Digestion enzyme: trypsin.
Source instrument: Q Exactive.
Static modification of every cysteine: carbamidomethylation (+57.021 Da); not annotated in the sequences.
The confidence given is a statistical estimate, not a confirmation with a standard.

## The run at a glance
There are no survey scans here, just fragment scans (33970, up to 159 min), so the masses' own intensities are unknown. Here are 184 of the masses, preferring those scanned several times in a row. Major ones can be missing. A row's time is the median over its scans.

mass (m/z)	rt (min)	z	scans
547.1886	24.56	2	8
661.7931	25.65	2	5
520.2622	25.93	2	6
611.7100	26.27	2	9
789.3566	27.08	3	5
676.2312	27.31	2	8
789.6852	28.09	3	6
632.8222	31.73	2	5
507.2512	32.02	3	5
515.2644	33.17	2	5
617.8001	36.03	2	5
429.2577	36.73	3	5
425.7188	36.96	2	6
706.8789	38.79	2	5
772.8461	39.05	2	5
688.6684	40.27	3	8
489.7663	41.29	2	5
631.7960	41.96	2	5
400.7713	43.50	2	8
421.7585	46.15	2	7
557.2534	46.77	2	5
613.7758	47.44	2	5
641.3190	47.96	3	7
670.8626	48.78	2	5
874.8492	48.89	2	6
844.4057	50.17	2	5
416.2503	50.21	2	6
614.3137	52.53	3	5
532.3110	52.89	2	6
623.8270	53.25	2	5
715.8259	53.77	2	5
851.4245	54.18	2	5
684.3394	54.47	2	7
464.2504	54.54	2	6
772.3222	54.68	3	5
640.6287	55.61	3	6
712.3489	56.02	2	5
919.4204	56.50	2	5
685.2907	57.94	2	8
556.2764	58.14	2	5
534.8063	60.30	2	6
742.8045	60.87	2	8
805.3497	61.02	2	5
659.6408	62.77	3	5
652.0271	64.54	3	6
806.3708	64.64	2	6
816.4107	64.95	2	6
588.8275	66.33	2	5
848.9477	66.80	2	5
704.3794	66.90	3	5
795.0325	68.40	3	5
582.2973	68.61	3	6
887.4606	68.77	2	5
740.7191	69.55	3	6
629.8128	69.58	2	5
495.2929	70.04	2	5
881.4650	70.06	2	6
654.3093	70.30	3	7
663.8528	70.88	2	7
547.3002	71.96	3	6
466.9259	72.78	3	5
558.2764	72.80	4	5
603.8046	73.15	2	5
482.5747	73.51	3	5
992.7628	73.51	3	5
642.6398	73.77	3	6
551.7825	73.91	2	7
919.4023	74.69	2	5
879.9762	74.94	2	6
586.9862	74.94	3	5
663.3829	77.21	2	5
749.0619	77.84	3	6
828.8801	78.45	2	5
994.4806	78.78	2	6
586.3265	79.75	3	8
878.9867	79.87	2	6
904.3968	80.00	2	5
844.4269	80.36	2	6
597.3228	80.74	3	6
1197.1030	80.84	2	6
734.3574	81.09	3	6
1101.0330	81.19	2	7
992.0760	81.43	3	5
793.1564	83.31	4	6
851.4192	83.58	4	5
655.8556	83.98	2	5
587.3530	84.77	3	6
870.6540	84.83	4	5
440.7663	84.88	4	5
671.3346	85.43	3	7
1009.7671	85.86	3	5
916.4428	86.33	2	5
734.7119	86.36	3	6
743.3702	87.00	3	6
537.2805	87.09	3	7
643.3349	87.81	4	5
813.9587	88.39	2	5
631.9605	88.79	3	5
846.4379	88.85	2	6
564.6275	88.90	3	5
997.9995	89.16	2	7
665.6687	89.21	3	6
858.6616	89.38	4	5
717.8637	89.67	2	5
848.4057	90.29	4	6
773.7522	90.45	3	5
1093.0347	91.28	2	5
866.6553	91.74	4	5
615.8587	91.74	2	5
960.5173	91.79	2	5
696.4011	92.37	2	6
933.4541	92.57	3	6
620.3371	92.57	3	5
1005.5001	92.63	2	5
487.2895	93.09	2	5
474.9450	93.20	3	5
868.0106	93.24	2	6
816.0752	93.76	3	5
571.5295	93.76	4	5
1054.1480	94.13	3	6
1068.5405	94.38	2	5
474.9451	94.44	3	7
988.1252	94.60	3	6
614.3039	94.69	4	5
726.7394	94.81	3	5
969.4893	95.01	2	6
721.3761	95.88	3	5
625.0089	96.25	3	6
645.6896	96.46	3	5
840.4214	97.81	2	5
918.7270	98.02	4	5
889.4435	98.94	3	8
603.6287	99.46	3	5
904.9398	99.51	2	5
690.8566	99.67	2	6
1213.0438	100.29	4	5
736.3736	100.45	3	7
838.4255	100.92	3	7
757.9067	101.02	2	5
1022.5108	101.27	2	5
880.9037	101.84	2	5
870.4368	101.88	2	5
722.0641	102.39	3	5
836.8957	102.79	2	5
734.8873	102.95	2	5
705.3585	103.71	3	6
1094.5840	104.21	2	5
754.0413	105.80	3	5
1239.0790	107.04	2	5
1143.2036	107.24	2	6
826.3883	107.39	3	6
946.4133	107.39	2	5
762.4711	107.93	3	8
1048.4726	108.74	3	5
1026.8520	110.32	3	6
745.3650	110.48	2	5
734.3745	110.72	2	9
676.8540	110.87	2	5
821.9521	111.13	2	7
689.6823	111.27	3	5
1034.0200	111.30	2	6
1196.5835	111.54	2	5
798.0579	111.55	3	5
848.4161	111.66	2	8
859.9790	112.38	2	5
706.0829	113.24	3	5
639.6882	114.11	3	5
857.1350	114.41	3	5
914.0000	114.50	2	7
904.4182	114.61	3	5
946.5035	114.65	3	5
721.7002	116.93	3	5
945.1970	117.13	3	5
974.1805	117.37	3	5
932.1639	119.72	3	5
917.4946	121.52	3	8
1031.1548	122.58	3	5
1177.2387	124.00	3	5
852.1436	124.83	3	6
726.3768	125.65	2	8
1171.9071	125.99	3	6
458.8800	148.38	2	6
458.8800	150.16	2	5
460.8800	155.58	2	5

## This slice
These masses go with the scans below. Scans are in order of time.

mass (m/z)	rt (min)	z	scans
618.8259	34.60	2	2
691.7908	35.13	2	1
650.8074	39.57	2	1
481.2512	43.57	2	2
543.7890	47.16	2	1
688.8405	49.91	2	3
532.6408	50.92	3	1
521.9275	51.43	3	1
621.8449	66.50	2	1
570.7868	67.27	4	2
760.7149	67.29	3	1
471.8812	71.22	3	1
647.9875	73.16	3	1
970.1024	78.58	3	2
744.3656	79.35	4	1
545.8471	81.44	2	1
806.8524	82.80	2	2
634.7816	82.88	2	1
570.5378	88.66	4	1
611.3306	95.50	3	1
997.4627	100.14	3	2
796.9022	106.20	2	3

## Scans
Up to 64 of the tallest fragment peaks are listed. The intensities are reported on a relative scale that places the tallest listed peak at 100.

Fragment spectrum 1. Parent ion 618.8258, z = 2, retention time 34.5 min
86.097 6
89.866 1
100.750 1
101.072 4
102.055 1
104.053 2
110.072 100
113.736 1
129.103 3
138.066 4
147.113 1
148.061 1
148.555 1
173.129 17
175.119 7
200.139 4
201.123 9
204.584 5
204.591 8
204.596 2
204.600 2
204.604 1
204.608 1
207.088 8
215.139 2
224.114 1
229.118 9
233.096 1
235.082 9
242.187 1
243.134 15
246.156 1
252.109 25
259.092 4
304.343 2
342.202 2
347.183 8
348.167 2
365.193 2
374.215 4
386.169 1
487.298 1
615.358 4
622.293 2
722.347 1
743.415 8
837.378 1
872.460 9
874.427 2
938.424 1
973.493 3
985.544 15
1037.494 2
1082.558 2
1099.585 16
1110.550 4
Shortlist:
1. HNLEQQIQAR, probability 99%
Fragment ions:
86.097 6 L/I immonium
89.866 1 ?
100.750 1 ?
101.072 4 Q immonium
102.055 1 E immonium
104.053 2 ?
110.072 100 H immonium
113.736 1 ?
129.103 3 ?
138.066 4 ?
147.113 1 ?
148.061 1 ?
148.555 1 ?
173.129 17 ?
175.119 7 y1
200.139 4 ?
201.123 9 ?
204.584 5 ?
204.591 8 ?
204.596 2 ?
204.600 2 ?
204.604 1 ?
204.608 1 ?
207.088 8 ?
215.139 2 internal LE-CO
224.114 1 a2
229.118 9 ?
233.096 1 ?
235.082 9 b2-NH3
242.187 1 ?
243.134 15 internal LE
246.156 1 y2
252.109 25 b2
259.092 4 ?
304.343 2 ?
342.202 2 ?
347.183 8 b3-H2O
348.167 2 b3-NH3
365.193 2 b3
374.215 4 y3
386.169 1 internal EQQ
487.298 1 y4
615.358 4 y5
622.293 2 b5
722.347 1 ?
743.415 8 y6
837.378 1 ?
872.460 9 y7
874.427 2 ?
938.424 1 ?
973.493 3 b8-H2O
985.544 15 y8
1037.494 2 ?
1082.558 2 y9-NH3
1099.585 16 y9
1110.550 4 ?

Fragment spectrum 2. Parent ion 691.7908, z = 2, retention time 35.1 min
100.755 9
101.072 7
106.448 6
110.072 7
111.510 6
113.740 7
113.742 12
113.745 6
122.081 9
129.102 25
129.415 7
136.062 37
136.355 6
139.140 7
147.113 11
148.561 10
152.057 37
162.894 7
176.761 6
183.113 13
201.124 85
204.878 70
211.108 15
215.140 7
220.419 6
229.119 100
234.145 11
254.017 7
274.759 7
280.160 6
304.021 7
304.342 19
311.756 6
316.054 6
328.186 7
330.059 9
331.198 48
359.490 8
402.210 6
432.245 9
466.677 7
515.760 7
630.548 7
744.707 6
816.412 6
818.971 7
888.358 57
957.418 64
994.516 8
Shortlist: unknown

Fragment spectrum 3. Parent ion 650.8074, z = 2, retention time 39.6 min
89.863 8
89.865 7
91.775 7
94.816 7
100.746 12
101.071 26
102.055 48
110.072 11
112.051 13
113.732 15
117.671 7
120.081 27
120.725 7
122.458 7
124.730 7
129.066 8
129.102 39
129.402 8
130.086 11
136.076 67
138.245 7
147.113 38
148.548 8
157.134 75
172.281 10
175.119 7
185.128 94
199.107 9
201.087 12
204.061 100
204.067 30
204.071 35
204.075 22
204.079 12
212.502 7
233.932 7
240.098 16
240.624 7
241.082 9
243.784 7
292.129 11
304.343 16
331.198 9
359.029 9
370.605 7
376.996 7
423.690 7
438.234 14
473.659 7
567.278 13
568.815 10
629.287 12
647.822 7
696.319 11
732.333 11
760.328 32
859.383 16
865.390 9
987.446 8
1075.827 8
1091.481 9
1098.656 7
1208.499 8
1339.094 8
Shortlist:
1. LAEQYEEYQK, probability 99%
Fragment ions:
89.863 8 ?
89.865 7 ?
91.775 7 ?
94.816 7 ?
100.746 12 ?
101.071 26 Q immonium
102.055 48 E immonium
110.072 11 ?
112.051 13 ?
113.732 15 ?
117.671 7 ?
120.081 27 ?
120.725 7 ?
122.458 7 ?
124.730 7 ?
129.066 8 ?
129.102 39 y1-H2O
129.402 8 ?
130.086 11 y1-NH3
136.076 67 Y immonium
138.245 7 ?
147.113 38 y1
148.548 8 ?
157.134 75 a2
172.281 10 ?
175.119 7 ?
185.128 94 b2
199.107 9 ?
201.087 12 ?
204.061 100 ?
204.067 30 ?
204.071 35 ?
204.075 22 ?
204.079 12 ?
212.502 7 ?
233.932 7 ?
240.098 16 ?
240.624 7 ?
241.082 9 ?
243.784 7 ?
292.129 11 ?
304.343 16 ?
331.198 9 ?
359.029 9 ?
370.605 7 ?
376.996 7 ?
423.690 7 ?
438.234 14 y3
473.659 7 ?
567.278 13 y4
568.815 10 ?
629.287 12 ?
647.822 7 ?
696.319 11 y5
732.333 11 ?
760.328 32 ?
859.383 16 y6
865.390 9 ?
987.446 8 y7
1075.827 8 ?
1091.481 9 ?
1098.656 7 ?
1208.499 8 ?
1339.094 8 ?

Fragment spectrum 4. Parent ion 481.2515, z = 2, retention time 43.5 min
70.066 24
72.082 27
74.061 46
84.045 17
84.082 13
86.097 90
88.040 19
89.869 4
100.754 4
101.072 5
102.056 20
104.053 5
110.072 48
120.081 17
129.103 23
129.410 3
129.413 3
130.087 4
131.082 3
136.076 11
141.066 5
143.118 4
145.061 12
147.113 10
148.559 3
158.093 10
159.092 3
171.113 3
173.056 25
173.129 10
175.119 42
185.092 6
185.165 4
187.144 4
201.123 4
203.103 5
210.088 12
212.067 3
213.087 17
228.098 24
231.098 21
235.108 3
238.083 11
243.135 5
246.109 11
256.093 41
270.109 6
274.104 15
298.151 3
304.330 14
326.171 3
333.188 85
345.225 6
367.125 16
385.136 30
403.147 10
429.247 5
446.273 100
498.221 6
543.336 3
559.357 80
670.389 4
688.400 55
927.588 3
Shortlist:
1. DGTEILGTR, probability 99%
Fragment ions:
70.066 24 ?
72.082 27 ?
74.061 46 T immonium
84.045 17 E-H2O immonium
84.082 13 ?
86.097 90 L/I immonium
88.040 19 a1
89.869 4 ?
100.754 4 ?
101.072 5 ?
102.056 20 E immonium
104.053 5 ?
110.072 48 ?
120.081 17 ?
129.103 23 ?
129.410 3 ?
129.413 3 ?
130.087 4 ?
131.082 3 ?
136.076 11 ?
141.066 5 ?
143.118 4 internal LG-CO
145.061 12 a2
147.113 10 ?
148.559 3 ?
158.093 10 y1-NH3
159.092 3 ?
171.113 3 internal LG
173.056 25 b2
173.129 10 ?
175.119 42 y1
185.092 6 ?
185.165 4 ?
187.144 4 ?
201.123 4 ?
203.103 5 internal TE-CO
210.088 12 ?
212.067 3 ?
213.087 17 internal TE-H2O
228.098 24 ?
231.098 21 internal TE
235.108 3 ?
238.083 11 ?
243.135 5 internal EI
246.109 11 a3
256.093 41 b3-H2O
270.109 6 ?
274.104 15 b3
298.151 3 ?
304.330 14 ?
326.171 3 ?
333.188 85 y3
345.225 6 ?
367.125 16 ?
385.136 30 b4-H2O
403.147 10 b4
429.247 5 y4-NH3
446.273 100 y4
498.221 6 b5-H2O
543.336 3 ?
559.357 80 y5
670.389 4 y6-H2O
688.400 55 y6
927.588 3 ?

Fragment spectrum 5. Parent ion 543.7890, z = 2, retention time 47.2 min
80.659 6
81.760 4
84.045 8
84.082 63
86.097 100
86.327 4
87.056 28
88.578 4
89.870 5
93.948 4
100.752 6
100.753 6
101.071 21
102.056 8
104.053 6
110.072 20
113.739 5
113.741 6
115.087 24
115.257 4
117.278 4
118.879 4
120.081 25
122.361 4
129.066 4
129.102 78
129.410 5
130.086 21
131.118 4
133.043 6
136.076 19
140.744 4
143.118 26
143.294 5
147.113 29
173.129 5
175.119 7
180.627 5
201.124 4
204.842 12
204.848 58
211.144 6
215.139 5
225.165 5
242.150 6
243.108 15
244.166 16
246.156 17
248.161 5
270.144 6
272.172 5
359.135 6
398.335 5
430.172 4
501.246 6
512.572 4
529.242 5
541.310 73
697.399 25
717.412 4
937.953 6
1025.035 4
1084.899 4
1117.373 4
Shortlist:
1. AGNFGVPATPR, probability 85%
Fragment ions:
80.659 6 ?
81.760 4 ?
84.045 8 ?
84.082 63 ?
86.097 100 ?
86.327 4 ?
87.056 28 N immonium
88.578 4 ?
89.870 5 ?
93.948 4 ?
100.752 6 ?
100.753 6 ?
101.071 21 a2
102.056 8 ?
104.053 6 ?
110.072 20 ?
113.739 5 ?
113.741 6 ?
115.087 24 ?
115.257 4 ?
117.278 4 ?
118.879 4 ?
120.081 25 F immonium
122.361 4 ?
129.066 4 b2
129.102 78 ?
129.410 5 ?
130.086 21 ?
131.118 4 ?
133.043 6 ?
136.076 19 ?
140.744 4 ?
143.118 26 ?
143.294 5 ?
147.113 29 ?
173.129 5 ?
175.119 7 y1
180.627 5 ?
201.124 4 ?
204.842 12 ?
204.848 58 ?
211.144 6 ?
215.139 5 ?
225.165 5 ?
242.150 6 ?
243.108 15 b3
244.166 16 ?
246.156 17 ?
248.161 5 ?
270.144 6 internal PAT
272.172 5 y2
359.135 6 ?
398.335 5 ?
430.172 4 b5-NH3
501.246 6 ?
512.572 4 ?
529.242 5 b6-NH3
541.310 73 y5
697.399 25 y7
717.412 4 ?
937.953 6 ?
1025.035 4 ?
1084.899 4 ?
1117.373 4 ?

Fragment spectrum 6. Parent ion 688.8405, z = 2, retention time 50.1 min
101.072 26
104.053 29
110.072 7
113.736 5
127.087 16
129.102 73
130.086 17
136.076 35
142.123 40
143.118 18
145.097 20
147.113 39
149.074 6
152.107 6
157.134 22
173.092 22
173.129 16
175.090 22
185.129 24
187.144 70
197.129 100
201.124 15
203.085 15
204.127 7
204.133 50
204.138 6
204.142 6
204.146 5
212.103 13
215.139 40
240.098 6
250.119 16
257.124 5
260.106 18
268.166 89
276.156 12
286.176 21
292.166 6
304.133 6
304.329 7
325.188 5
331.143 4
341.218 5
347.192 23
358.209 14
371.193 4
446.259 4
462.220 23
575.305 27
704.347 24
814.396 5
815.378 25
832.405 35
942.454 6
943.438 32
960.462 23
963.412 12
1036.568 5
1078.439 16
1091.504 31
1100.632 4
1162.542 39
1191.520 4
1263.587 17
Shortlist:
1. ITAMQQELDAEK, probability 99%
Fragment ions:
101.072 26 Q immonium
104.053 29 M immonium
110.072 7 ?
113.736 5 ?
127.087 16 ?
129.102 73 y1-H2O
130.086 17 y1-NH3
136.076 35 ?
142.123 40 ?
143.118 18 ?
145.097 20 internal TA-CO
147.113 39 y1
149.074 6 ?
152.107 6 ?
157.134 22 ?
173.092 22 internal TA
173.129 16 ?
175.090 22 internal AM-CO
185.129 24 ?
187.144 70 a2
197.129 100 b2-H2O
201.124 15 ?
203.085 15 internal AM
204.127 7 ?
204.133 50 ?
204.138 6 ?
204.142 6 ?
204.146 5 ?
212.103 13 ?
215.139 40 b2
240.098 6 ?
250.119 16 ?
257.124 5 internal QQ
260.106 18 internal MQ
268.166 89 b3-H2O
276.156 12 y2
286.176 21 b3
292.166 6 ?
304.133 6 internal TAM
304.329 7 ?
325.188 5 ?
331.143 4 internal AMQ
341.218 5 ?
347.192 23 y3
358.209 14 ?
371.193 4 internal QEL
446.259 4 ?
462.220 23 y4
575.305 27 y5
704.347 24 y6
814.396 5 y7-H2O
815.378 25 y7-NH3
832.405 35 y7
942.454 6 y8-H2O
943.438 32 y8-NH3
960.462 23 y8
963.412 12 ?
1036.568 5 ?
1078.439 16 ?
1091.504 31 y9
1100.632 4 ?
1162.542 39 y10
1191.520 4 ?
1263.587 17 y11

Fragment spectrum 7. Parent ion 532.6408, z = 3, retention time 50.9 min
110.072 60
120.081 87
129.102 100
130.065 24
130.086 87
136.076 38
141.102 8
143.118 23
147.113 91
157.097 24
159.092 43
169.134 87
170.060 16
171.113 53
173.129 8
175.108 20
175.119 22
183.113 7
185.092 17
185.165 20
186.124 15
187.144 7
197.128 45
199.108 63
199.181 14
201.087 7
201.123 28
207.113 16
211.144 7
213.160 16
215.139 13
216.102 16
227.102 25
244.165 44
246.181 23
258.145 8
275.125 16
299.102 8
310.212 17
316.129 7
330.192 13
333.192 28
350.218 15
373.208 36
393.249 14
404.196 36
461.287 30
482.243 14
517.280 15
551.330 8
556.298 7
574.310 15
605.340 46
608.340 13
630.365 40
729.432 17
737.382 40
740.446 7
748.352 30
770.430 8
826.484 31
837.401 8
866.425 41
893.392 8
Shortlist:
1. VLHHSPVPVIICPK, probability 99%
Fragment ions:
110.072 60 H immonium
120.081 87 ?
129.102 100 y1-H2O
130.065 24 ?
130.086 87 y1-NH3
136.076 38 ?
141.102 8 ?
143.118 23 ?
147.113 91 y1
157.097 24 ?
159.092 43 ?
169.134 87 ?
170.060 16 ?
171.113 53 ?
173.129 8 ?
175.108 20 ?
175.119 22 ?
183.113 7 ?
185.092 17 ?
185.165 20 a2
186.124 15 ?
187.144 7 ?
197.128 45 ?
199.108 63 ?
199.181 14 ?
201.087 7 ?
201.123 28 ?
207.113 16 ?
211.144 7 ?
213.160 16 b2
215.139 13 ?
216.102 16 ?
227.102 25 ?
244.165 44 y2
246.181 23 ?
258.145 8 ?
275.125 16 ?
299.102 8 ?
310.212 17 internal PVI
316.129 7 ?
330.192 13 ?
333.192 28 ?
350.218 15 b3
373.208 36 ?
393.249 14 internal PVPV
404.196 36 y3
461.287 30 ?
482.243 14 ?
517.280 15 y4
551.330 8 ?
556.298 7 b5-H2O
574.310 15 b5
605.340 46 ?
608.340 13 ?
630.365 40 y5
729.432 17 y6
737.382 40 ?
740.446 7 ?
748.352 30 ?
770.430 8 b7
826.484 31 y7
837.401 8 ?
866.425 41 ?
893.392 8 ?

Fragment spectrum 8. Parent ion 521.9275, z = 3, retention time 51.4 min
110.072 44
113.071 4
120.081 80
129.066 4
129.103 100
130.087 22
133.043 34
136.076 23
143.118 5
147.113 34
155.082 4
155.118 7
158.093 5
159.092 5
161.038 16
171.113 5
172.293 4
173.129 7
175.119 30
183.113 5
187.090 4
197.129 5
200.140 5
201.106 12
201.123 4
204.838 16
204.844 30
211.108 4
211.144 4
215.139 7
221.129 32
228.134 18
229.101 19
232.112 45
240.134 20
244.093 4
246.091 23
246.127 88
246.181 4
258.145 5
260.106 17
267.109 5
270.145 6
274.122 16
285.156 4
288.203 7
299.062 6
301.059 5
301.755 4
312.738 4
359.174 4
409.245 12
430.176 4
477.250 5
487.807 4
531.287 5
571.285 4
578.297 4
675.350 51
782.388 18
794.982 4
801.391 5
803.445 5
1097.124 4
Shortlist:
1. CIMNLEKPTACVK, probability 99%
Fragment ions:
110.072 44 ?
113.071 4 ?
120.081 80 ?
129.066 4 ?
129.103 100 y1-H2O
130.087 22 y1-NH3
133.043 34 a1
136.076 23 ?
143.118 5 ?
147.113 34 y1
155.082 4 ?
155.118 7 ?
158.093 5 ?
159.092 5 ?
161.038 16 ?
171.113 5 ?
172.293 4 ?
173.129 7 ?
175.119 30 ?
183.113 5 ?
187.090 4 ?
197.129 5 ?
200.140 5 ?
201.106 12 ?
201.123 4 ?
204.838 16 ?
204.844 30 ?
211.108 4 ?
211.144 4 ?
215.139 7 ?
221.129 32 ?
228.134 18 ?
229.101 19 ?
232.112 45 ?
240.134 20 ?
244.093 4 ?
246.091 23 ?
246.127 88 a2
246.181 4 y2
258.145 5 ?
260.106 17 ?
267.109 5 ?
270.145 6 internal PTA
274.122 16 b2
285.156 4 ?
288.203 7 ?
299.062 6 ?
301.059 5 ?
301.755 4 ?
312.738 4 ?
359.174 4 internal IMN
409.245 12 ?
430.176 4 internal PTAC
477.250 5 y4
487.807 4 ?
531.287 5 ?
571.285 4 ?
578.297 4 y5
675.350 51 y6
782.388 18 p^2+
794.982 4 ?
801.391 5 ?
803.445 5 y7
1097.124 4 ?

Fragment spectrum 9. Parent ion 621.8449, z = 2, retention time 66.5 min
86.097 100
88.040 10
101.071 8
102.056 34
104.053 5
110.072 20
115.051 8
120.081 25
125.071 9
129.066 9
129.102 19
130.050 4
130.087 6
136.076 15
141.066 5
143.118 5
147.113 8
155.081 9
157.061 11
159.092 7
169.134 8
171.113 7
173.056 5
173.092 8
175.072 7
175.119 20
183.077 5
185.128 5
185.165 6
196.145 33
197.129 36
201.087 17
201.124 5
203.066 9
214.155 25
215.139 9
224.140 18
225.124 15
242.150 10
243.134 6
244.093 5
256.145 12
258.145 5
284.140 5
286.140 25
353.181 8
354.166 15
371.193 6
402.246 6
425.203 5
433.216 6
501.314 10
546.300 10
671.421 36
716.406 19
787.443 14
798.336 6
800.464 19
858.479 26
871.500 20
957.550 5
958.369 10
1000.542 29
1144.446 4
Shortlist:
1. GDLVAAGILSGNR, probability 99%
Fragment ions:
86.097 100 L/I immonium
88.040 10 D immonium
101.071 8 ?
102.056 34 ?
104.053 5 ?
110.072 20 ?
115.051 8 ?
120.081 25 ?
125.071 9 ?
129.066 9 ?
129.102 19 ?
130.050 4 ?
130.087 6 ?
136.076 15 ?
141.066 5 ?
143.118 5 ?
147.113 8 ?
155.081 9 ?
157.061 11 ?
159.092 7 ?
169.134 8 ?
171.113 7 ?
173.056 5 b2
173.092 8 ?
175.072 7 ?
175.119 20 y1
183.077 5 ?
185.128 5 ?
185.165 6 ?
196.145 33 ?
197.129 36 ?
201.087 17 ?
201.124 5 ?
203.066 9 ?
214.155 25 ?
215.139 9 ?
224.140 18 ?
225.124 15 ?
242.150 10 internal VAA
243.134 6 ?
244.093 5 ?
256.145 12 ?
258.145 5 a3
284.140 5 ?
286.140 25 b3
353.181 8 ?
354.166 15 ?
371.193 6 ?
402.246 6 ?
425.203 5 ?
433.216 6 y4
501.314 10 ?
546.300 10 y5
671.421 36 ?
716.406 19 y7
787.443 14 y8
798.336 6 ?
800.464 19 ?
858.479 26 y9
871.500 20 ?
957.550 5 y10
958.369 10 ?
1000.542 29 ?
1144.446 4 ?

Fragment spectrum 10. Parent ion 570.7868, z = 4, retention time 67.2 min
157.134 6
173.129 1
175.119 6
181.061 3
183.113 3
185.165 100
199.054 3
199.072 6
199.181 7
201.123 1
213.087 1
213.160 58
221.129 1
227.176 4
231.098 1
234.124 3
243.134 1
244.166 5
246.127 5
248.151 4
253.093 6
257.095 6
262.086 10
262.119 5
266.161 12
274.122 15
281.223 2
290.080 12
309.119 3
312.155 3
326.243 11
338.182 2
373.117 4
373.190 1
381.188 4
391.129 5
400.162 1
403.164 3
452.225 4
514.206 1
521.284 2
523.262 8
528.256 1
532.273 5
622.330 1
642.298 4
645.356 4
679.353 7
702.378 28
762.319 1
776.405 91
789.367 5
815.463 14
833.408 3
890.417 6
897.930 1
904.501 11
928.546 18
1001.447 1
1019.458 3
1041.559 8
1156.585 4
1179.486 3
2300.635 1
Shortlist:
1. IVLCETFNFDHKPGVANYR, probability 99%
Fragment ions:
157.134 6 ?
173.129 1 ?
175.119 6 y1
181.061 3 ?
183.113 3 ?
185.165 100 a2
199.054 3 ?
199.072 6 ?
199.181 7 ?
201.123 1 ?
213.087 1 internal ET-H2O
213.160 58 b2
221.129 1 ?
227.176 4 ?
231.098 1 internal ET
234.124 3 internal FN-CO
243.134 1 ?
244.166 5 ?
246.127 5 internal LC-CO
248.151 4 ?
253.093 6 internal DH
257.095 6 ?
262.086 10 internal CE-CO
262.119 5 internal FN
266.161 12 internal HK
274.122 15 internal LC
281.223 2 ?
290.080 12 internal CE
309.119 3 ?
312.155 3 ?
326.243 11 b3
338.182 2 y2
373.117 4 internal CET-H2O
373.190 1 internal VLC
381.188 4 internal DHK
391.129 5 internal CET
400.162 1 internal FDH
403.164 3 internal LCE
452.225 4 y3
514.206 1 internal NFDH
521.284 2 y9^2+
523.262 8 y4
528.256 1 internal FDHK
532.273 5 ?
622.330 1 y5
642.298 4 ?
645.356 4 ?
679.353 7 y6
702.378 28 ?
762.319 1 ?
776.405 91 y7
789.367 5 ?
815.463 14 ?
833.408 3 y14^2+
890.417 6 ?
897.930 1 y15^2+
904.501 11 y8
928.546 18 ?
1001.447 1 ?
1019.458 3 ?
1041.559 8 y9
1156.585 4 y10
1179.486 3 ?
2300.635 1 ?

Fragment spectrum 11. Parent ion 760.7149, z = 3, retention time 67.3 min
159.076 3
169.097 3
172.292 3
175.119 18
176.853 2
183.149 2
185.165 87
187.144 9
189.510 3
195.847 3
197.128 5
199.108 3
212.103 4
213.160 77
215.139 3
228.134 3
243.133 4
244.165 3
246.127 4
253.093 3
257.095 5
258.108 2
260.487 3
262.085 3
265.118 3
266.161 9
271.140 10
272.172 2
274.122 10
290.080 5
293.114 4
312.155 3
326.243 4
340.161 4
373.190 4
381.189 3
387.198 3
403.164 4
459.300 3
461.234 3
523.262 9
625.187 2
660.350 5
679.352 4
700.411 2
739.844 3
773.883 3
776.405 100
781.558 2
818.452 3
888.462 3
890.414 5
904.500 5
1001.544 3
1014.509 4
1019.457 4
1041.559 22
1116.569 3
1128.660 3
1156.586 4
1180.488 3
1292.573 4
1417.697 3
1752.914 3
Same neutral mass as scan 10, at another charge and at about the same time. Shared peaks include scan 10's b3, y1, y4, y6, y7, y8, y9 and y10.
Shortlist:
1. IVLCETFNFDHKPGVANYR, probability 99%
Fragment ions:
159.076 3 ?
169.097 3 ?
172.292 3 ?
175.119 18 y1
176.853 2 ?
183.149 2 ?
185.165 87 a2
187.144 9 ?
189.510 3 ?
195.847 3 ?
197.128 5 ?
199.108 3 ?
212.103 4 ?
213.160 77 b2
215.139 3 ?
228.134 3 internal GVA
243.133 4 ?
244.165 3 ?
246.127 4 internal LC-CO
253.093 3 internal DH
257.095 5 ?
258.108 2 ?
260.487 3 ?
262.085 3 internal CE-CO
265.118 3 ?
266.161 9 internal HK
271.140 10 ?
272.172 2 ?
274.122 10 internal LC
290.080 5 internal CE
293.114 4 ?
312.155 3 ?
326.243 4 b3
340.161 4 ?
373.190 4 internal VLC
381.189 3 internal DHK
387.198 3 ?
403.164 4 internal LCE
459.300 3 ?
461.234 3 ?
523.262 9 y4
625.187 2 ?
660.350 5 ?
679.352 4 y6
700.411 2 ?
739.844 3 ?
773.883 3 y13-H2O^2+
776.405 100 y7
781.558 2 ?
818.452 3 ?
888.462 3 ?
890.414 5 ?
904.500 5 y8
1001.544 3 ?
1014.509 4 ?
1019.457 4 ?
1041.559 22 y9
1116.569 3 ?
1128.660 3 ?
1156.586 4 y10
1180.488 3 ?
1292.573 4 ?
1417.697 3 y12
1752.914 3 ?

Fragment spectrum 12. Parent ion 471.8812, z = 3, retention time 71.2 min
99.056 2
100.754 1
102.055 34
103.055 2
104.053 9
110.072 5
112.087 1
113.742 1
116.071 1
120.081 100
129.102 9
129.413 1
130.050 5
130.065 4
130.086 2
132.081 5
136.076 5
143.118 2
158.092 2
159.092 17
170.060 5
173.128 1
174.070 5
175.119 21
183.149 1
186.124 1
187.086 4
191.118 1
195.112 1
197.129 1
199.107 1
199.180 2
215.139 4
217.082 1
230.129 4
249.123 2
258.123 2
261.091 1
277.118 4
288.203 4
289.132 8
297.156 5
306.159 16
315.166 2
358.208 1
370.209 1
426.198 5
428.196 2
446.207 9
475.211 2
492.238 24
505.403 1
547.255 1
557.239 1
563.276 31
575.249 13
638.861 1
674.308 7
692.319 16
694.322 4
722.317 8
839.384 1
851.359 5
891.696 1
Shortlist:
1. LAEM[Oxidation]NFEAWMR, probability 99%
Fragment ions:
99.056 2 ?
100.754 1 ?
102.055 34 E immonium
103.055 2 ?
104.053 9 M immonium
110.072 5 ?
112.087 1 R-NH3 immonium
113.742 1 ?
116.071 1 ?
120.081 100 F immonium
129.102 9 ?
129.413 1 ?
130.050 5 ?
130.065 4 ?
130.086 2 ?
132.081 5 ?
136.076 5 ?
143.118 2 ?
158.092 2 y1-NH3
159.092 17 W immonium
170.060 5 ?
173.128 1 ?
174.070 5 ?
175.119 21 y1
183.149 1 ?
186.124 1 ?
187.086 4 ?
191.118 1 ?
195.112 1 ?
197.129 1 ?
199.107 1 ?
199.180 2 ?
215.139 4 ?
217.082 1 ?
230.129 4 internal AW-CO
249.123 2 internal FE-CO
258.123 2 internal AW
261.091 1 ?
277.118 4 internal FE
288.203 4 ?
289.132 8 y2-NH3
297.156 5 ?
306.159 16 y2
315.166 2 ?
358.208 1 ?
370.209 1 ?
426.198 5 ?
428.196 2 ?
446.207 9 ?
475.211 2 y3-NH3
492.238 24 y3
505.403 1 ?
547.255 1 a5
557.239 1 b5-H2O
563.276 31 y4
575.249 13 b5
638.861 1 ?
674.308 7 y5-H2O
692.319 16 y5
694.322 4 a6
722.317 8 b6
839.384 1 y6
851.359 5 b7
891.696 1 ?

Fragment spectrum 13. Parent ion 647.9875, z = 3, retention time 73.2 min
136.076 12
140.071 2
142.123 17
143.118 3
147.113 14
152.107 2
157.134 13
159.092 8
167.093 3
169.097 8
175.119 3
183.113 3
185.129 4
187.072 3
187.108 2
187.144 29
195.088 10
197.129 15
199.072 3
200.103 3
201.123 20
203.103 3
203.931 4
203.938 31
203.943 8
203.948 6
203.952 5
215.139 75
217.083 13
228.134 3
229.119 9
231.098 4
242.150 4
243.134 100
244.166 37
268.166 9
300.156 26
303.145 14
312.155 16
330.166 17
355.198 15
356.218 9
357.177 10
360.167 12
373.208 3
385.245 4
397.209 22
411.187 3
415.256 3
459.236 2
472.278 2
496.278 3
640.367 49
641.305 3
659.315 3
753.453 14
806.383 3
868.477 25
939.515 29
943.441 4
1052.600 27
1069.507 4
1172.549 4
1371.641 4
Shortlist:
1. ITDLQAQTQHFAEVGHF, probability 99%
Fragment ions:
136.076 12 ?
140.071 2 ?
142.123 17 ?
143.118 3 ?
147.113 14 ?
152.107 2 ?
157.134 13 ?
159.092 8 ?
167.093 3 ?
169.097 8 ?
175.119 3 ?
183.113 3 ?
185.129 4 ?
187.072 3 ?
187.108 2 ?
187.144 29 a2
195.088 10 ?
197.129 15 b2-H2O
199.072 3 ?
200.103 3 ?
201.123 20 ?
203.103 3 ?
203.931 4 ?
203.938 31 ?
203.943 8 ?
203.948 6 ?
203.952 5 ?
215.139 75 b2
217.083 13 ?
228.134 3 ?
229.119 9 ?
231.098 4 ?
242.150 4 ?
243.134 100 ?
244.166 37 ?
268.166 9 ?
300.156 26 internal AEV
303.145 14 y2
312.155 16 b3-H2O
330.166 17 b3
355.198 15 ?
356.218 9 ?
357.177 10 internal DLQ
360.167 12 y3
373.208 3 ?
385.245 4 ?
397.209 22 ?
411.187 3 ?
415.256 3 ?
459.236 2 y4
472.278 2 ?
496.278 3 ?
640.367 49 ?
641.305 3 y6-H2O
659.315 3 y6
753.453 14 ?
806.383 3 y7
868.477 25 ?
939.515 29 ?
943.441 4 y8
1052.600 27 ?
1069.507 4 ?
1172.549 4 y10
1371.641 4 y12

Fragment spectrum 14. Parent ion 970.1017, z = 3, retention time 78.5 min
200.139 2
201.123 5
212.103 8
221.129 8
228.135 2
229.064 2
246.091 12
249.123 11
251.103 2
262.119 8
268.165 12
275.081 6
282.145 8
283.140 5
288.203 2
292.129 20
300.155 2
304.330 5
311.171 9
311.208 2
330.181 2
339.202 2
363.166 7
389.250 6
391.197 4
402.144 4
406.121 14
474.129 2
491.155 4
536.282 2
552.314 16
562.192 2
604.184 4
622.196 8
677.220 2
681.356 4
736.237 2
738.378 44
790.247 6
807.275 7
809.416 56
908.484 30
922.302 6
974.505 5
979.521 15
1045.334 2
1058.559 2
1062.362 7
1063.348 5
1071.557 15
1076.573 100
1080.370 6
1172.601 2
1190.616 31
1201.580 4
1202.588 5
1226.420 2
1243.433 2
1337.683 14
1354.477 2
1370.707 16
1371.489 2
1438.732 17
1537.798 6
Shortlist:
1. MNCSENADGTYQVTFNPAVAGEYTIR, probability 99%
Fragment ions:
200.139 2 internal QV-CO
201.123 5 internal VT
212.103 8 internal NP
221.129 8 internal TF-CO
228.135 2 internal QV
229.064 2 b2-NH3
246.091 12 b2
249.123 11 internal TF
251.103 2 ?
262.119 8 internal FN
268.165 12 internal PAV
275.081 6 internal NC
282.145 8 ?
283.140 5 internal NPA
288.203 2 y2
292.129 20 internal YQ
300.155 2 ?
304.330 5 ?
311.171 9 ?
311.208 2 ?
330.181 2 ?
339.202 2 internal PAVA
363.166 7 internal TFN
389.250 6 y3
391.197 4 internal YQV
402.144 4 ?
406.121 14 b3
474.129 2 ?
491.155 4 internal NCSE
536.282 2 ?
552.314 16 y4
562.192 2 ?
604.184 4 b5-H2O
622.196 8 b5
677.220 2 ?
681.356 4 y5
736.237 2 b6
738.378 44 y6
790.247 6 b7-NH3
807.275 7 b7
809.416 56 y7
908.484 30 y8
922.302 6 b8
974.505 5 ?
979.521 15 y9
1045.334 2 ?
1058.559 2 y10-H2O
1062.362 7 b10-H2O
1063.348 5 b10-NH3
1071.557 15 ?
1076.573 100 y10
1080.370 6 b10
1172.601 2 y11-H2O
1190.616 31 y11
1201.580 4 ?
1202.588 5 ?
1226.420 2 ?
1243.433 2 b11
1337.683 14 y12
1354.477 2 b12-NH3
1370.707 16 ?
1371.489 2 b12
1438.732 17 y13
1537.798 6 y14

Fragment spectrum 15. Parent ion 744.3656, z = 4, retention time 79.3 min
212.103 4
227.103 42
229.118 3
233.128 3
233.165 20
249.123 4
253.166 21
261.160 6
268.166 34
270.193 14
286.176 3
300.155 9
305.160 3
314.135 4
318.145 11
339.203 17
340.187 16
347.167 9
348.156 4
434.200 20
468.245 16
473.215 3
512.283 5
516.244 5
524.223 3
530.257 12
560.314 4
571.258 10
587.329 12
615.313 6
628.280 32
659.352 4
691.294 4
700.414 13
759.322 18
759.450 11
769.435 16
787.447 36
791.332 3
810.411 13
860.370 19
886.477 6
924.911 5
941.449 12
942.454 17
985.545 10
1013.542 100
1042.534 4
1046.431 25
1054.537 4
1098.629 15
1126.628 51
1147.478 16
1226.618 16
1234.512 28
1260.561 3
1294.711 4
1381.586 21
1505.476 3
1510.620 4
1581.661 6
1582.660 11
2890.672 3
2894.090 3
Shortlist:
1. IRPGYLSPELPAVAEFSTGETMGHSGDR, probability 99%
Fragment ions:
212.103 4 ?
227.103 42 internal PE
229.118 3 ?
233.128 3 ?
233.165 20 ?
249.123 4 ?
253.166 21 b2-NH3
261.160 6 ?
268.166 34 internal PAV
270.193 14 b2
286.176 3 ?
300.155 9 internal VAE
305.160 3 ?
314.135 4 internal SPE
318.145 11 internal PGY
339.203 17 internal PAVA
340.187 16 internal PEL
347.167 9 y3
348.156 4 internal AEF
434.200 20 y4
468.245 16 internal PAVAE
473.215 3 ?
512.283 5 ?
516.244 5 ?
524.223 3 ?
530.257 12 ?
560.314 4 ?
571.258 10 y5
587.329 12 b5
615.313 6 internal PGYLSP
628.280 32 y6
659.352 4 ?
691.294 4 y13^2+
700.414 13 b6
759.322 18 y7
759.450 11 a7
769.435 16 b7-H2O
787.447 36 b7
791.332 3 y15^2+
810.411 13 ?
860.370 19 y8
886.477 6 ?
924.911 5 y18^2+
941.449 12 ?
942.454 17 ?
985.545 10 a9
1013.542 100 b9
1042.534 4 ?
1046.431 25 y10
1054.537 4 ?
1098.629 15 a10
1126.628 51 b10
1147.478 16 y11
1226.618 16 ?
1234.512 28 y12
1260.561 3 ?
1294.711 4 b12
1381.586 21 y13
1505.476 3 ?
1510.620 4 y14
1581.661 6 y15
1582.660 11 ?
2890.672 3 ?
2894.090 3 ?

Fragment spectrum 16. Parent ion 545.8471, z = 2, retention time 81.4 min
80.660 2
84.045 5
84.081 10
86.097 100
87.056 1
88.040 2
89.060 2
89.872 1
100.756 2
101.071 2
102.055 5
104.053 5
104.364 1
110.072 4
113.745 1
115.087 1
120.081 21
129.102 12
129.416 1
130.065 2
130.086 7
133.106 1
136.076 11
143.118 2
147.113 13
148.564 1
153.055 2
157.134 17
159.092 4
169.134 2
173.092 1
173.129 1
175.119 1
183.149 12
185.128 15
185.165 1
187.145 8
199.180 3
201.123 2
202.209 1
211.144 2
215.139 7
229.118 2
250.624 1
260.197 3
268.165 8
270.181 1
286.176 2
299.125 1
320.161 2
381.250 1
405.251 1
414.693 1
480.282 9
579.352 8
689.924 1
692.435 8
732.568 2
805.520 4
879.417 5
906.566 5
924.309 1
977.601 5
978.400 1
Shortlist:
1. IATLLVGYLK, probability 99%
Fragment ions:
80.660 2 ?
84.045 5 ?
84.081 10 K-NH3 immonium
86.097 100 L/I immonium
87.056 1 ?
88.040 2 ?
89.060 2 ?
89.872 1 ?
100.756 2 ?
101.071 2 ?
102.055 5 ?
104.053 5 ?
104.364 1 ?
110.072 4 ?
113.745 1 ?
115.087 1 ?
120.081 21 ?
129.102 12 y1-H2O
129.416 1 ?
130.065 2 ?
130.086 7 y1-NH3
133.106 1 ?
136.076 11 Y immonium
143.118 2 ?
147.113 13 y1
148.564 1 ?
153.055 2 ?
157.134 17 a2
159.092 4 ?
169.134 2 ?
173.092 1 internal AT
173.129 1 ?
175.119 1 ?
183.149 12 ?
185.128 15 b2
185.165 1 ?
187.145 8 internal TL-CO
199.180 3 ?
201.123 2 ?
202.209 1 ?
211.144 2 ?
215.139 7 internal TL
229.118 2 ?
250.624 1 ?
260.197 3 y2
268.165 8 b3-H2O
270.181 1 internal LVG
286.176 2 b3
299.125 1 ?
320.161 2 internal VGY
381.250 1 b4-H2O
405.251 1 y3-H2O
414.693 1 ?
480.282 9 y4
579.352 8 y5
689.924 1 ?
692.435 8 y6
732.568 2 ?
805.520 4 y7
879.417 5 ?
906.566 5 y8
924.309 1 ?
977.601 5 y9
978.400 1 ?

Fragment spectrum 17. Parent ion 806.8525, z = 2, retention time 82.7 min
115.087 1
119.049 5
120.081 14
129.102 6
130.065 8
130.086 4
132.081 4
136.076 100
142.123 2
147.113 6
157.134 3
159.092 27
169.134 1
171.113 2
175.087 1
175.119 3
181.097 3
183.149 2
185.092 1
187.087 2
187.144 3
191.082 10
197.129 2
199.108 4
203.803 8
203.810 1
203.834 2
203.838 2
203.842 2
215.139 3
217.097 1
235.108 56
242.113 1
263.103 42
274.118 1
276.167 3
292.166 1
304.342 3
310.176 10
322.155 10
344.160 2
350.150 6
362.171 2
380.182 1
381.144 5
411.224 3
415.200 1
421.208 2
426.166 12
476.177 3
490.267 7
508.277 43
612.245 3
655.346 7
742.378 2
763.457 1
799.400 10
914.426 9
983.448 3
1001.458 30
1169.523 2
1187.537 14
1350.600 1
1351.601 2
Shortlist:
1. DFYWSDGSFPTYK, probability 99%
Fragment ions:
115.087 1 ?
119.049 5 ?
120.081 14 F immonium
129.102 6 y1-H2O
130.065 8 ?
130.086 4 y1-NH3
132.081 4 ?
136.076 100 Y immonium
142.123 2 ?
147.113 6 y1
157.134 3 ?
159.092 27 W immonium
169.134 1 ?
171.113 2 internal PT-CO
175.087 1 ?
175.119 3 ?
181.097 3 internal PT-H2O
183.149 2 ?
185.092 1 ?
187.087 2 ?
187.144 3 ?
191.082 10 ?
197.129 2 ?
199.108 4 internal PT
203.803 8 ?
203.810 1 ?
203.834 2 ?
203.838 2 ?
203.842 2 ?
215.139 3 ?
217.097 1 ?
235.108 56 a2
242.113 1 ?
263.103 42 b2
274.118 1 internal WS
276.167 3 ?
292.166 1 y2-H2O
304.342 3 ?
310.176 10 y2
322.155 10 internal YW-CO
344.160 2 internal PTY-H2O
350.150 6 internal YW
362.171 2 internal PTY
380.182 1 ?
381.144 5 ?
411.224 3 y3
415.200 1 ?
421.208 2 ?
426.166 12 b3
476.177 3 ?
490.267 7 y4-H2O
508.277 43 y4
612.245 3 b4
655.346 7 y5
742.378 2 y6
763.457 1 ?
799.400 10 y7
914.426 9 y8
983.448 3 y9-H2O
1001.458 30 y9
1169.523 2 y10-H2O
1187.537 14 y10
1350.600 1 y11
1351.601 2 ?

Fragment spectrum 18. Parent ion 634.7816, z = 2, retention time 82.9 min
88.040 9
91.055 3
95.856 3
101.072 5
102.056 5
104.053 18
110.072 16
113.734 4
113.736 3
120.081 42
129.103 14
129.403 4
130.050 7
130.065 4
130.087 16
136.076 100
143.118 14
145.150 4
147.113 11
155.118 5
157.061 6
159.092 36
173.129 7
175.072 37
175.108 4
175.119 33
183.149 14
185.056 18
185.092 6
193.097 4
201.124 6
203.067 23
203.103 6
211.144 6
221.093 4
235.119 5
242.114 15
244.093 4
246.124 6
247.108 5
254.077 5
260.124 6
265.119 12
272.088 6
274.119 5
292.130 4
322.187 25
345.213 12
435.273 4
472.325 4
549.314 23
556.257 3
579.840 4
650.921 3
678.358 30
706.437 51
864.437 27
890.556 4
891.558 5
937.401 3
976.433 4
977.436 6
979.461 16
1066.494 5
Shortlist:
1. DSSDWENIFR, probability 99%
Fragment ions:
88.040 9 a1
91.055 3 ?
95.856 3 ?
101.072 5 ?
102.056 5 E immonium
104.053 18 ?
110.072 16 ?
113.734 4 ?
113.736 3 ?
120.081 42 F immonium
129.103 14 ?
129.403 4 ?
130.050 7 ?
130.065 4 ?
130.087 16 ?
136.076 100 ?
143.118 14 ?
145.150 4 ?
147.113 11 ?
155.118 5 ?
157.061 6 ?
159.092 36 W immonium
173.129 7 ?
175.072 37 a2
175.108 4 ?
175.119 33 y1
183.149 14 ?
185.056 18 b2-H2O
185.092 6 ?
193.097 4 ?
201.124 6 ?
203.067 23 b2
203.103 6 ?
211.144 6 ?
221.093 4 ?
235.119 5 ?
242.114 15 ?
244.093 4 internal EN
246.124 6 ?
247.108 5 ?
254.077 5 ?
260.124 6 ?
265.119 12 ?
272.088 6 b3-H2O
274.119 5 ?
292.130 4 ?
322.187 25 y2
345.213 12 ?
435.273 4 y3
472.325 4 ?
549.314 23 y4
556.257 3 ?
579.840 4 ?
650.921 3 ?
678.358 30 y5
706.437 51 ?
864.437 27 y6
890.556 4 ?
891.558 5 ?
937.401 3 ?
976.433 4 ?
977.436 6 ?
979.461 16 y7
1066.494 5 y8

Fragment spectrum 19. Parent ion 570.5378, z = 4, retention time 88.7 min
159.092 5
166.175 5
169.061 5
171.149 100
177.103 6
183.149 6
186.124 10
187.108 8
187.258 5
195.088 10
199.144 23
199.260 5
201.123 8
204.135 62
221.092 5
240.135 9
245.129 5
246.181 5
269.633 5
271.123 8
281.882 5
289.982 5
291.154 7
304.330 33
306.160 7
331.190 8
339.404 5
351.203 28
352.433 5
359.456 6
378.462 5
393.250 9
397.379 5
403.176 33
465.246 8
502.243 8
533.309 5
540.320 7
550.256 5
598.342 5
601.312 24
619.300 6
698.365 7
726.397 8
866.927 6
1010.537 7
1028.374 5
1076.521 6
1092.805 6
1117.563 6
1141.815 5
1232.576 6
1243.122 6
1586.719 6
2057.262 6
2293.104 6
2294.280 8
Shortlist:
1. VVMRDPFAMRPFFGYNFGK, probability 90%
Fragment ions:
159.092 5 ?
166.175 5 ?
169.061 5 ?
171.149 100 a2
177.103 6 ?
183.149 6 ?
186.124 10 y2-H2O
187.108 8 y2-NH3
187.258 5 ?
195.088 10 ?
199.144 23 b2
199.260 5 ?
201.123 8 ?
204.135 62 y2
221.092 5 internal GY
240.135 9 ?
245.129 5 internal PF
246.181 5 ?
269.633 5 ?
271.123 8 ?
281.882 5 ?
289.982 5 ?
291.154 7 ?
304.330 33 ?
306.160 7 ?
331.190 8 ?
339.404 5 ?
351.203 28 y3
352.433 5 ?
359.456 6 ?
378.462 5 ?
393.250 9 ?
397.379 5 ?
403.176 33 internal MRD
465.246 8 y4
502.243 8 internal VMRD
533.309 5 ?
540.320 7 ?
550.256 5 ?
598.342 5 ?
601.312 24 b5
619.300 6 ?
698.365 7 b6
726.397 8 ?
866.927 6 ?
1010.537 7 ?
1028.374 5 ?
1076.521 6 y9
1092.805 6 ?
1117.563 6 ?
1141.815 5 ?
1232.576 6 ?
1243.122 6 ?
1586.719 6 ?
2057.262 6 ?
2293.104 6 ?
2294.280 8 ?

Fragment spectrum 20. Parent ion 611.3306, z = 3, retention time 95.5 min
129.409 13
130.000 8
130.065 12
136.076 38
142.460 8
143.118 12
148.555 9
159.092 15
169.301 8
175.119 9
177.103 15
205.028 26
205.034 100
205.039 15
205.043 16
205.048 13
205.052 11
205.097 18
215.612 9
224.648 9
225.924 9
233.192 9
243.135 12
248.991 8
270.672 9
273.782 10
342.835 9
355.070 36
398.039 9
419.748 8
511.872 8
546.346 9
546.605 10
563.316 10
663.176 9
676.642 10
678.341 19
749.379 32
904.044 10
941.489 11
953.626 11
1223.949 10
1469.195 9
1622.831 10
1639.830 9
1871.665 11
Shortlist:
1. LESIISGAAQLADSISTR, probability 90%
Fragment ions:
129.409 13 ?
130.000 8 ?
130.065 12 ?
136.076 38 ?
142.460 8 ?
143.118 12 ?
148.555 9 ?
159.092 15 ?
169.301 8 ?
175.119 9 y1
177.103 15 ?
205.028 26 ?
205.034 100 ?
205.039 15 ?
205.043 16 ?
205.048 13 ?
205.052 11 ?
205.097 18 ?
215.612 9 ?
224.648 9 ?
225.924 9 ?
233.192 9 ?
243.135 12 b2
248.991 8 ?
270.672 9 ?
273.782 10 ?
342.835 9 ?
355.070 36 ?
398.039 9 ?
419.748 8 ?
511.872 8 ?
546.346 9 ?
546.605 10 ?
563.316 10 y5
663.176 9 ?
676.642 10 ?
678.341 19 y6
749.379 32 y7
904.044 10 ?
941.489 11 ?
953.626 11 ?
1223.949 10 ?
1469.195 9 ?
1622.831 10 ?
1639.830 9 ?
1871.665 11 ?

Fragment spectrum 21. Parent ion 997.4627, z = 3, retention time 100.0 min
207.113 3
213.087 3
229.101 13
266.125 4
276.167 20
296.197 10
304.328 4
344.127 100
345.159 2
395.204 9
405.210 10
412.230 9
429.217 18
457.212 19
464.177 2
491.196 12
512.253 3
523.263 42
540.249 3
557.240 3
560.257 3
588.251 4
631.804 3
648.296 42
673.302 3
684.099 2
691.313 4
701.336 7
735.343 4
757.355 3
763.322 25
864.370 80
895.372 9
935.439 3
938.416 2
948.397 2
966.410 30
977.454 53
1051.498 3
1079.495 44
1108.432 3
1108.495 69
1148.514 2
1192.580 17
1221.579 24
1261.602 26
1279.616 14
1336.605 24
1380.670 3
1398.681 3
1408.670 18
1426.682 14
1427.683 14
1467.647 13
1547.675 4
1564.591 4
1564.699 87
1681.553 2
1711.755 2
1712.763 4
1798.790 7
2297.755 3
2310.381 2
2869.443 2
Shortlist: none found

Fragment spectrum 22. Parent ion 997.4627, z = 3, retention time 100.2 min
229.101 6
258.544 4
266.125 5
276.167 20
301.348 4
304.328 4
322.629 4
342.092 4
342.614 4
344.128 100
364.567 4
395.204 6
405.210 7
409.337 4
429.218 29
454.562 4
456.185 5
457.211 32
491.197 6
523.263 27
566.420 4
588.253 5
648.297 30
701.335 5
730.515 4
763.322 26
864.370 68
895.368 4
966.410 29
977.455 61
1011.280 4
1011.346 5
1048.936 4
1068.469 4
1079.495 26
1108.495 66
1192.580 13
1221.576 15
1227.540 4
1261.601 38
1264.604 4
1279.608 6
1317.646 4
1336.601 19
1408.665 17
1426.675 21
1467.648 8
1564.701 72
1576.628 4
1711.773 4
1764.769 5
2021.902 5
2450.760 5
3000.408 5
Shortlist: no reliable match

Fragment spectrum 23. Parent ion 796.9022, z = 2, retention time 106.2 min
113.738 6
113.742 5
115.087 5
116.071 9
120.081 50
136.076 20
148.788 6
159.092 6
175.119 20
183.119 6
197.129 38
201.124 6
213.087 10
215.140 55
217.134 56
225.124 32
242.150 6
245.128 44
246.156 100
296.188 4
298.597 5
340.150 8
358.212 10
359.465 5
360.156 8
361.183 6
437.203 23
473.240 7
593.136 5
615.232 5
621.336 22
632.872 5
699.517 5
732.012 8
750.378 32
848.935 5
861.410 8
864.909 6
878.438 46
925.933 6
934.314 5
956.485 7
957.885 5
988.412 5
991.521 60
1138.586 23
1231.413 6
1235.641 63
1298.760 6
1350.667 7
Shortlist:
1. ELDPFLQELFDAR, probability 99%
Fragment ions:
113.738 6 ?
113.742 5 ?
115.087 5 ?
116.071 9 ?
120.081 50 F immonium
136.076 20 ?
148.788 6 ?
159.092 6 ?
175.119 20 y1
183.119 6 ?
197.129 38 ?
201.124 6 ?
213.087 10 internal DP
215.140 55 a2
217.134 56 internal PF-CO
225.124 32 b2-H2O
242.150 6 internal LQ
245.128 44 internal PF
246.156 100 y2
296.188 4 ?
298.597 5 ?
340.150 8 b3-H2O
358.212 10 internal PFL
359.465 5 ?
360.156 8 internal DPF
361.183 6 y3
437.203 23 b4-H2O
473.240 7 internal LDPF
593.136 5 ?
615.232 5 ?
621.336 22 y5
632.872 5 ?
699.517 5 ?
732.012 8 ?
750.378 32 y6
848.935 5 ?
861.410 8 y7-NH3
864.909 6 ?
878.438 46 y7
925.933 6 ?
934.314 5 ?
956.485 7 ?
957.885 5 ?
988.412 5 ?
991.521 60 y8
1138.586 23 y9
1231.413 6 ?
1235.641 63 y10
1298.760 6 ?
1350.667 7 y11

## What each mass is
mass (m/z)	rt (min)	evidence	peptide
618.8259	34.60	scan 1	HNLEQQIQAR
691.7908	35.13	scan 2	unknown
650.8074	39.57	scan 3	LAEQYEEYQK
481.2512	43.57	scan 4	DGTEILGTR
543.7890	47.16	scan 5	AGNFGVPATPR
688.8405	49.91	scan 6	ITAMQQELDAEK
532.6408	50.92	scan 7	VLHHSPVPVIICPK
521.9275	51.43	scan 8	CIMNLEKPTACVK
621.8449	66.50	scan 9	GDLVAAGILSGNR
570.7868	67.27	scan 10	IVLCETFNFDHKPGVANYR
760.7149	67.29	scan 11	IVLCETFNFDHKPGVANYR
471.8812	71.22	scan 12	LAEM[Oxidation]NFEAWMR
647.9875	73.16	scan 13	ITDLQAQTQHFAEVGHF
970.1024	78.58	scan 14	MNCSENADGTYQVTFNPAVAGEYTIR
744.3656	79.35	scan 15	IRPGYLSPELPAVAEFSTGETMGHSGDR
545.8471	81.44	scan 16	IATLLVGYLK
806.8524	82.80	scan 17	DFYWSDGSFPTYK
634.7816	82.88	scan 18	DSSDWENIFR
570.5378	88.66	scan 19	VVMRDPFAMRPFFGYNFGK
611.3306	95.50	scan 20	LESIISGAAQLADSISTR
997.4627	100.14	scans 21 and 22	unknown
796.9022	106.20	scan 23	ELDPFLQELFDAR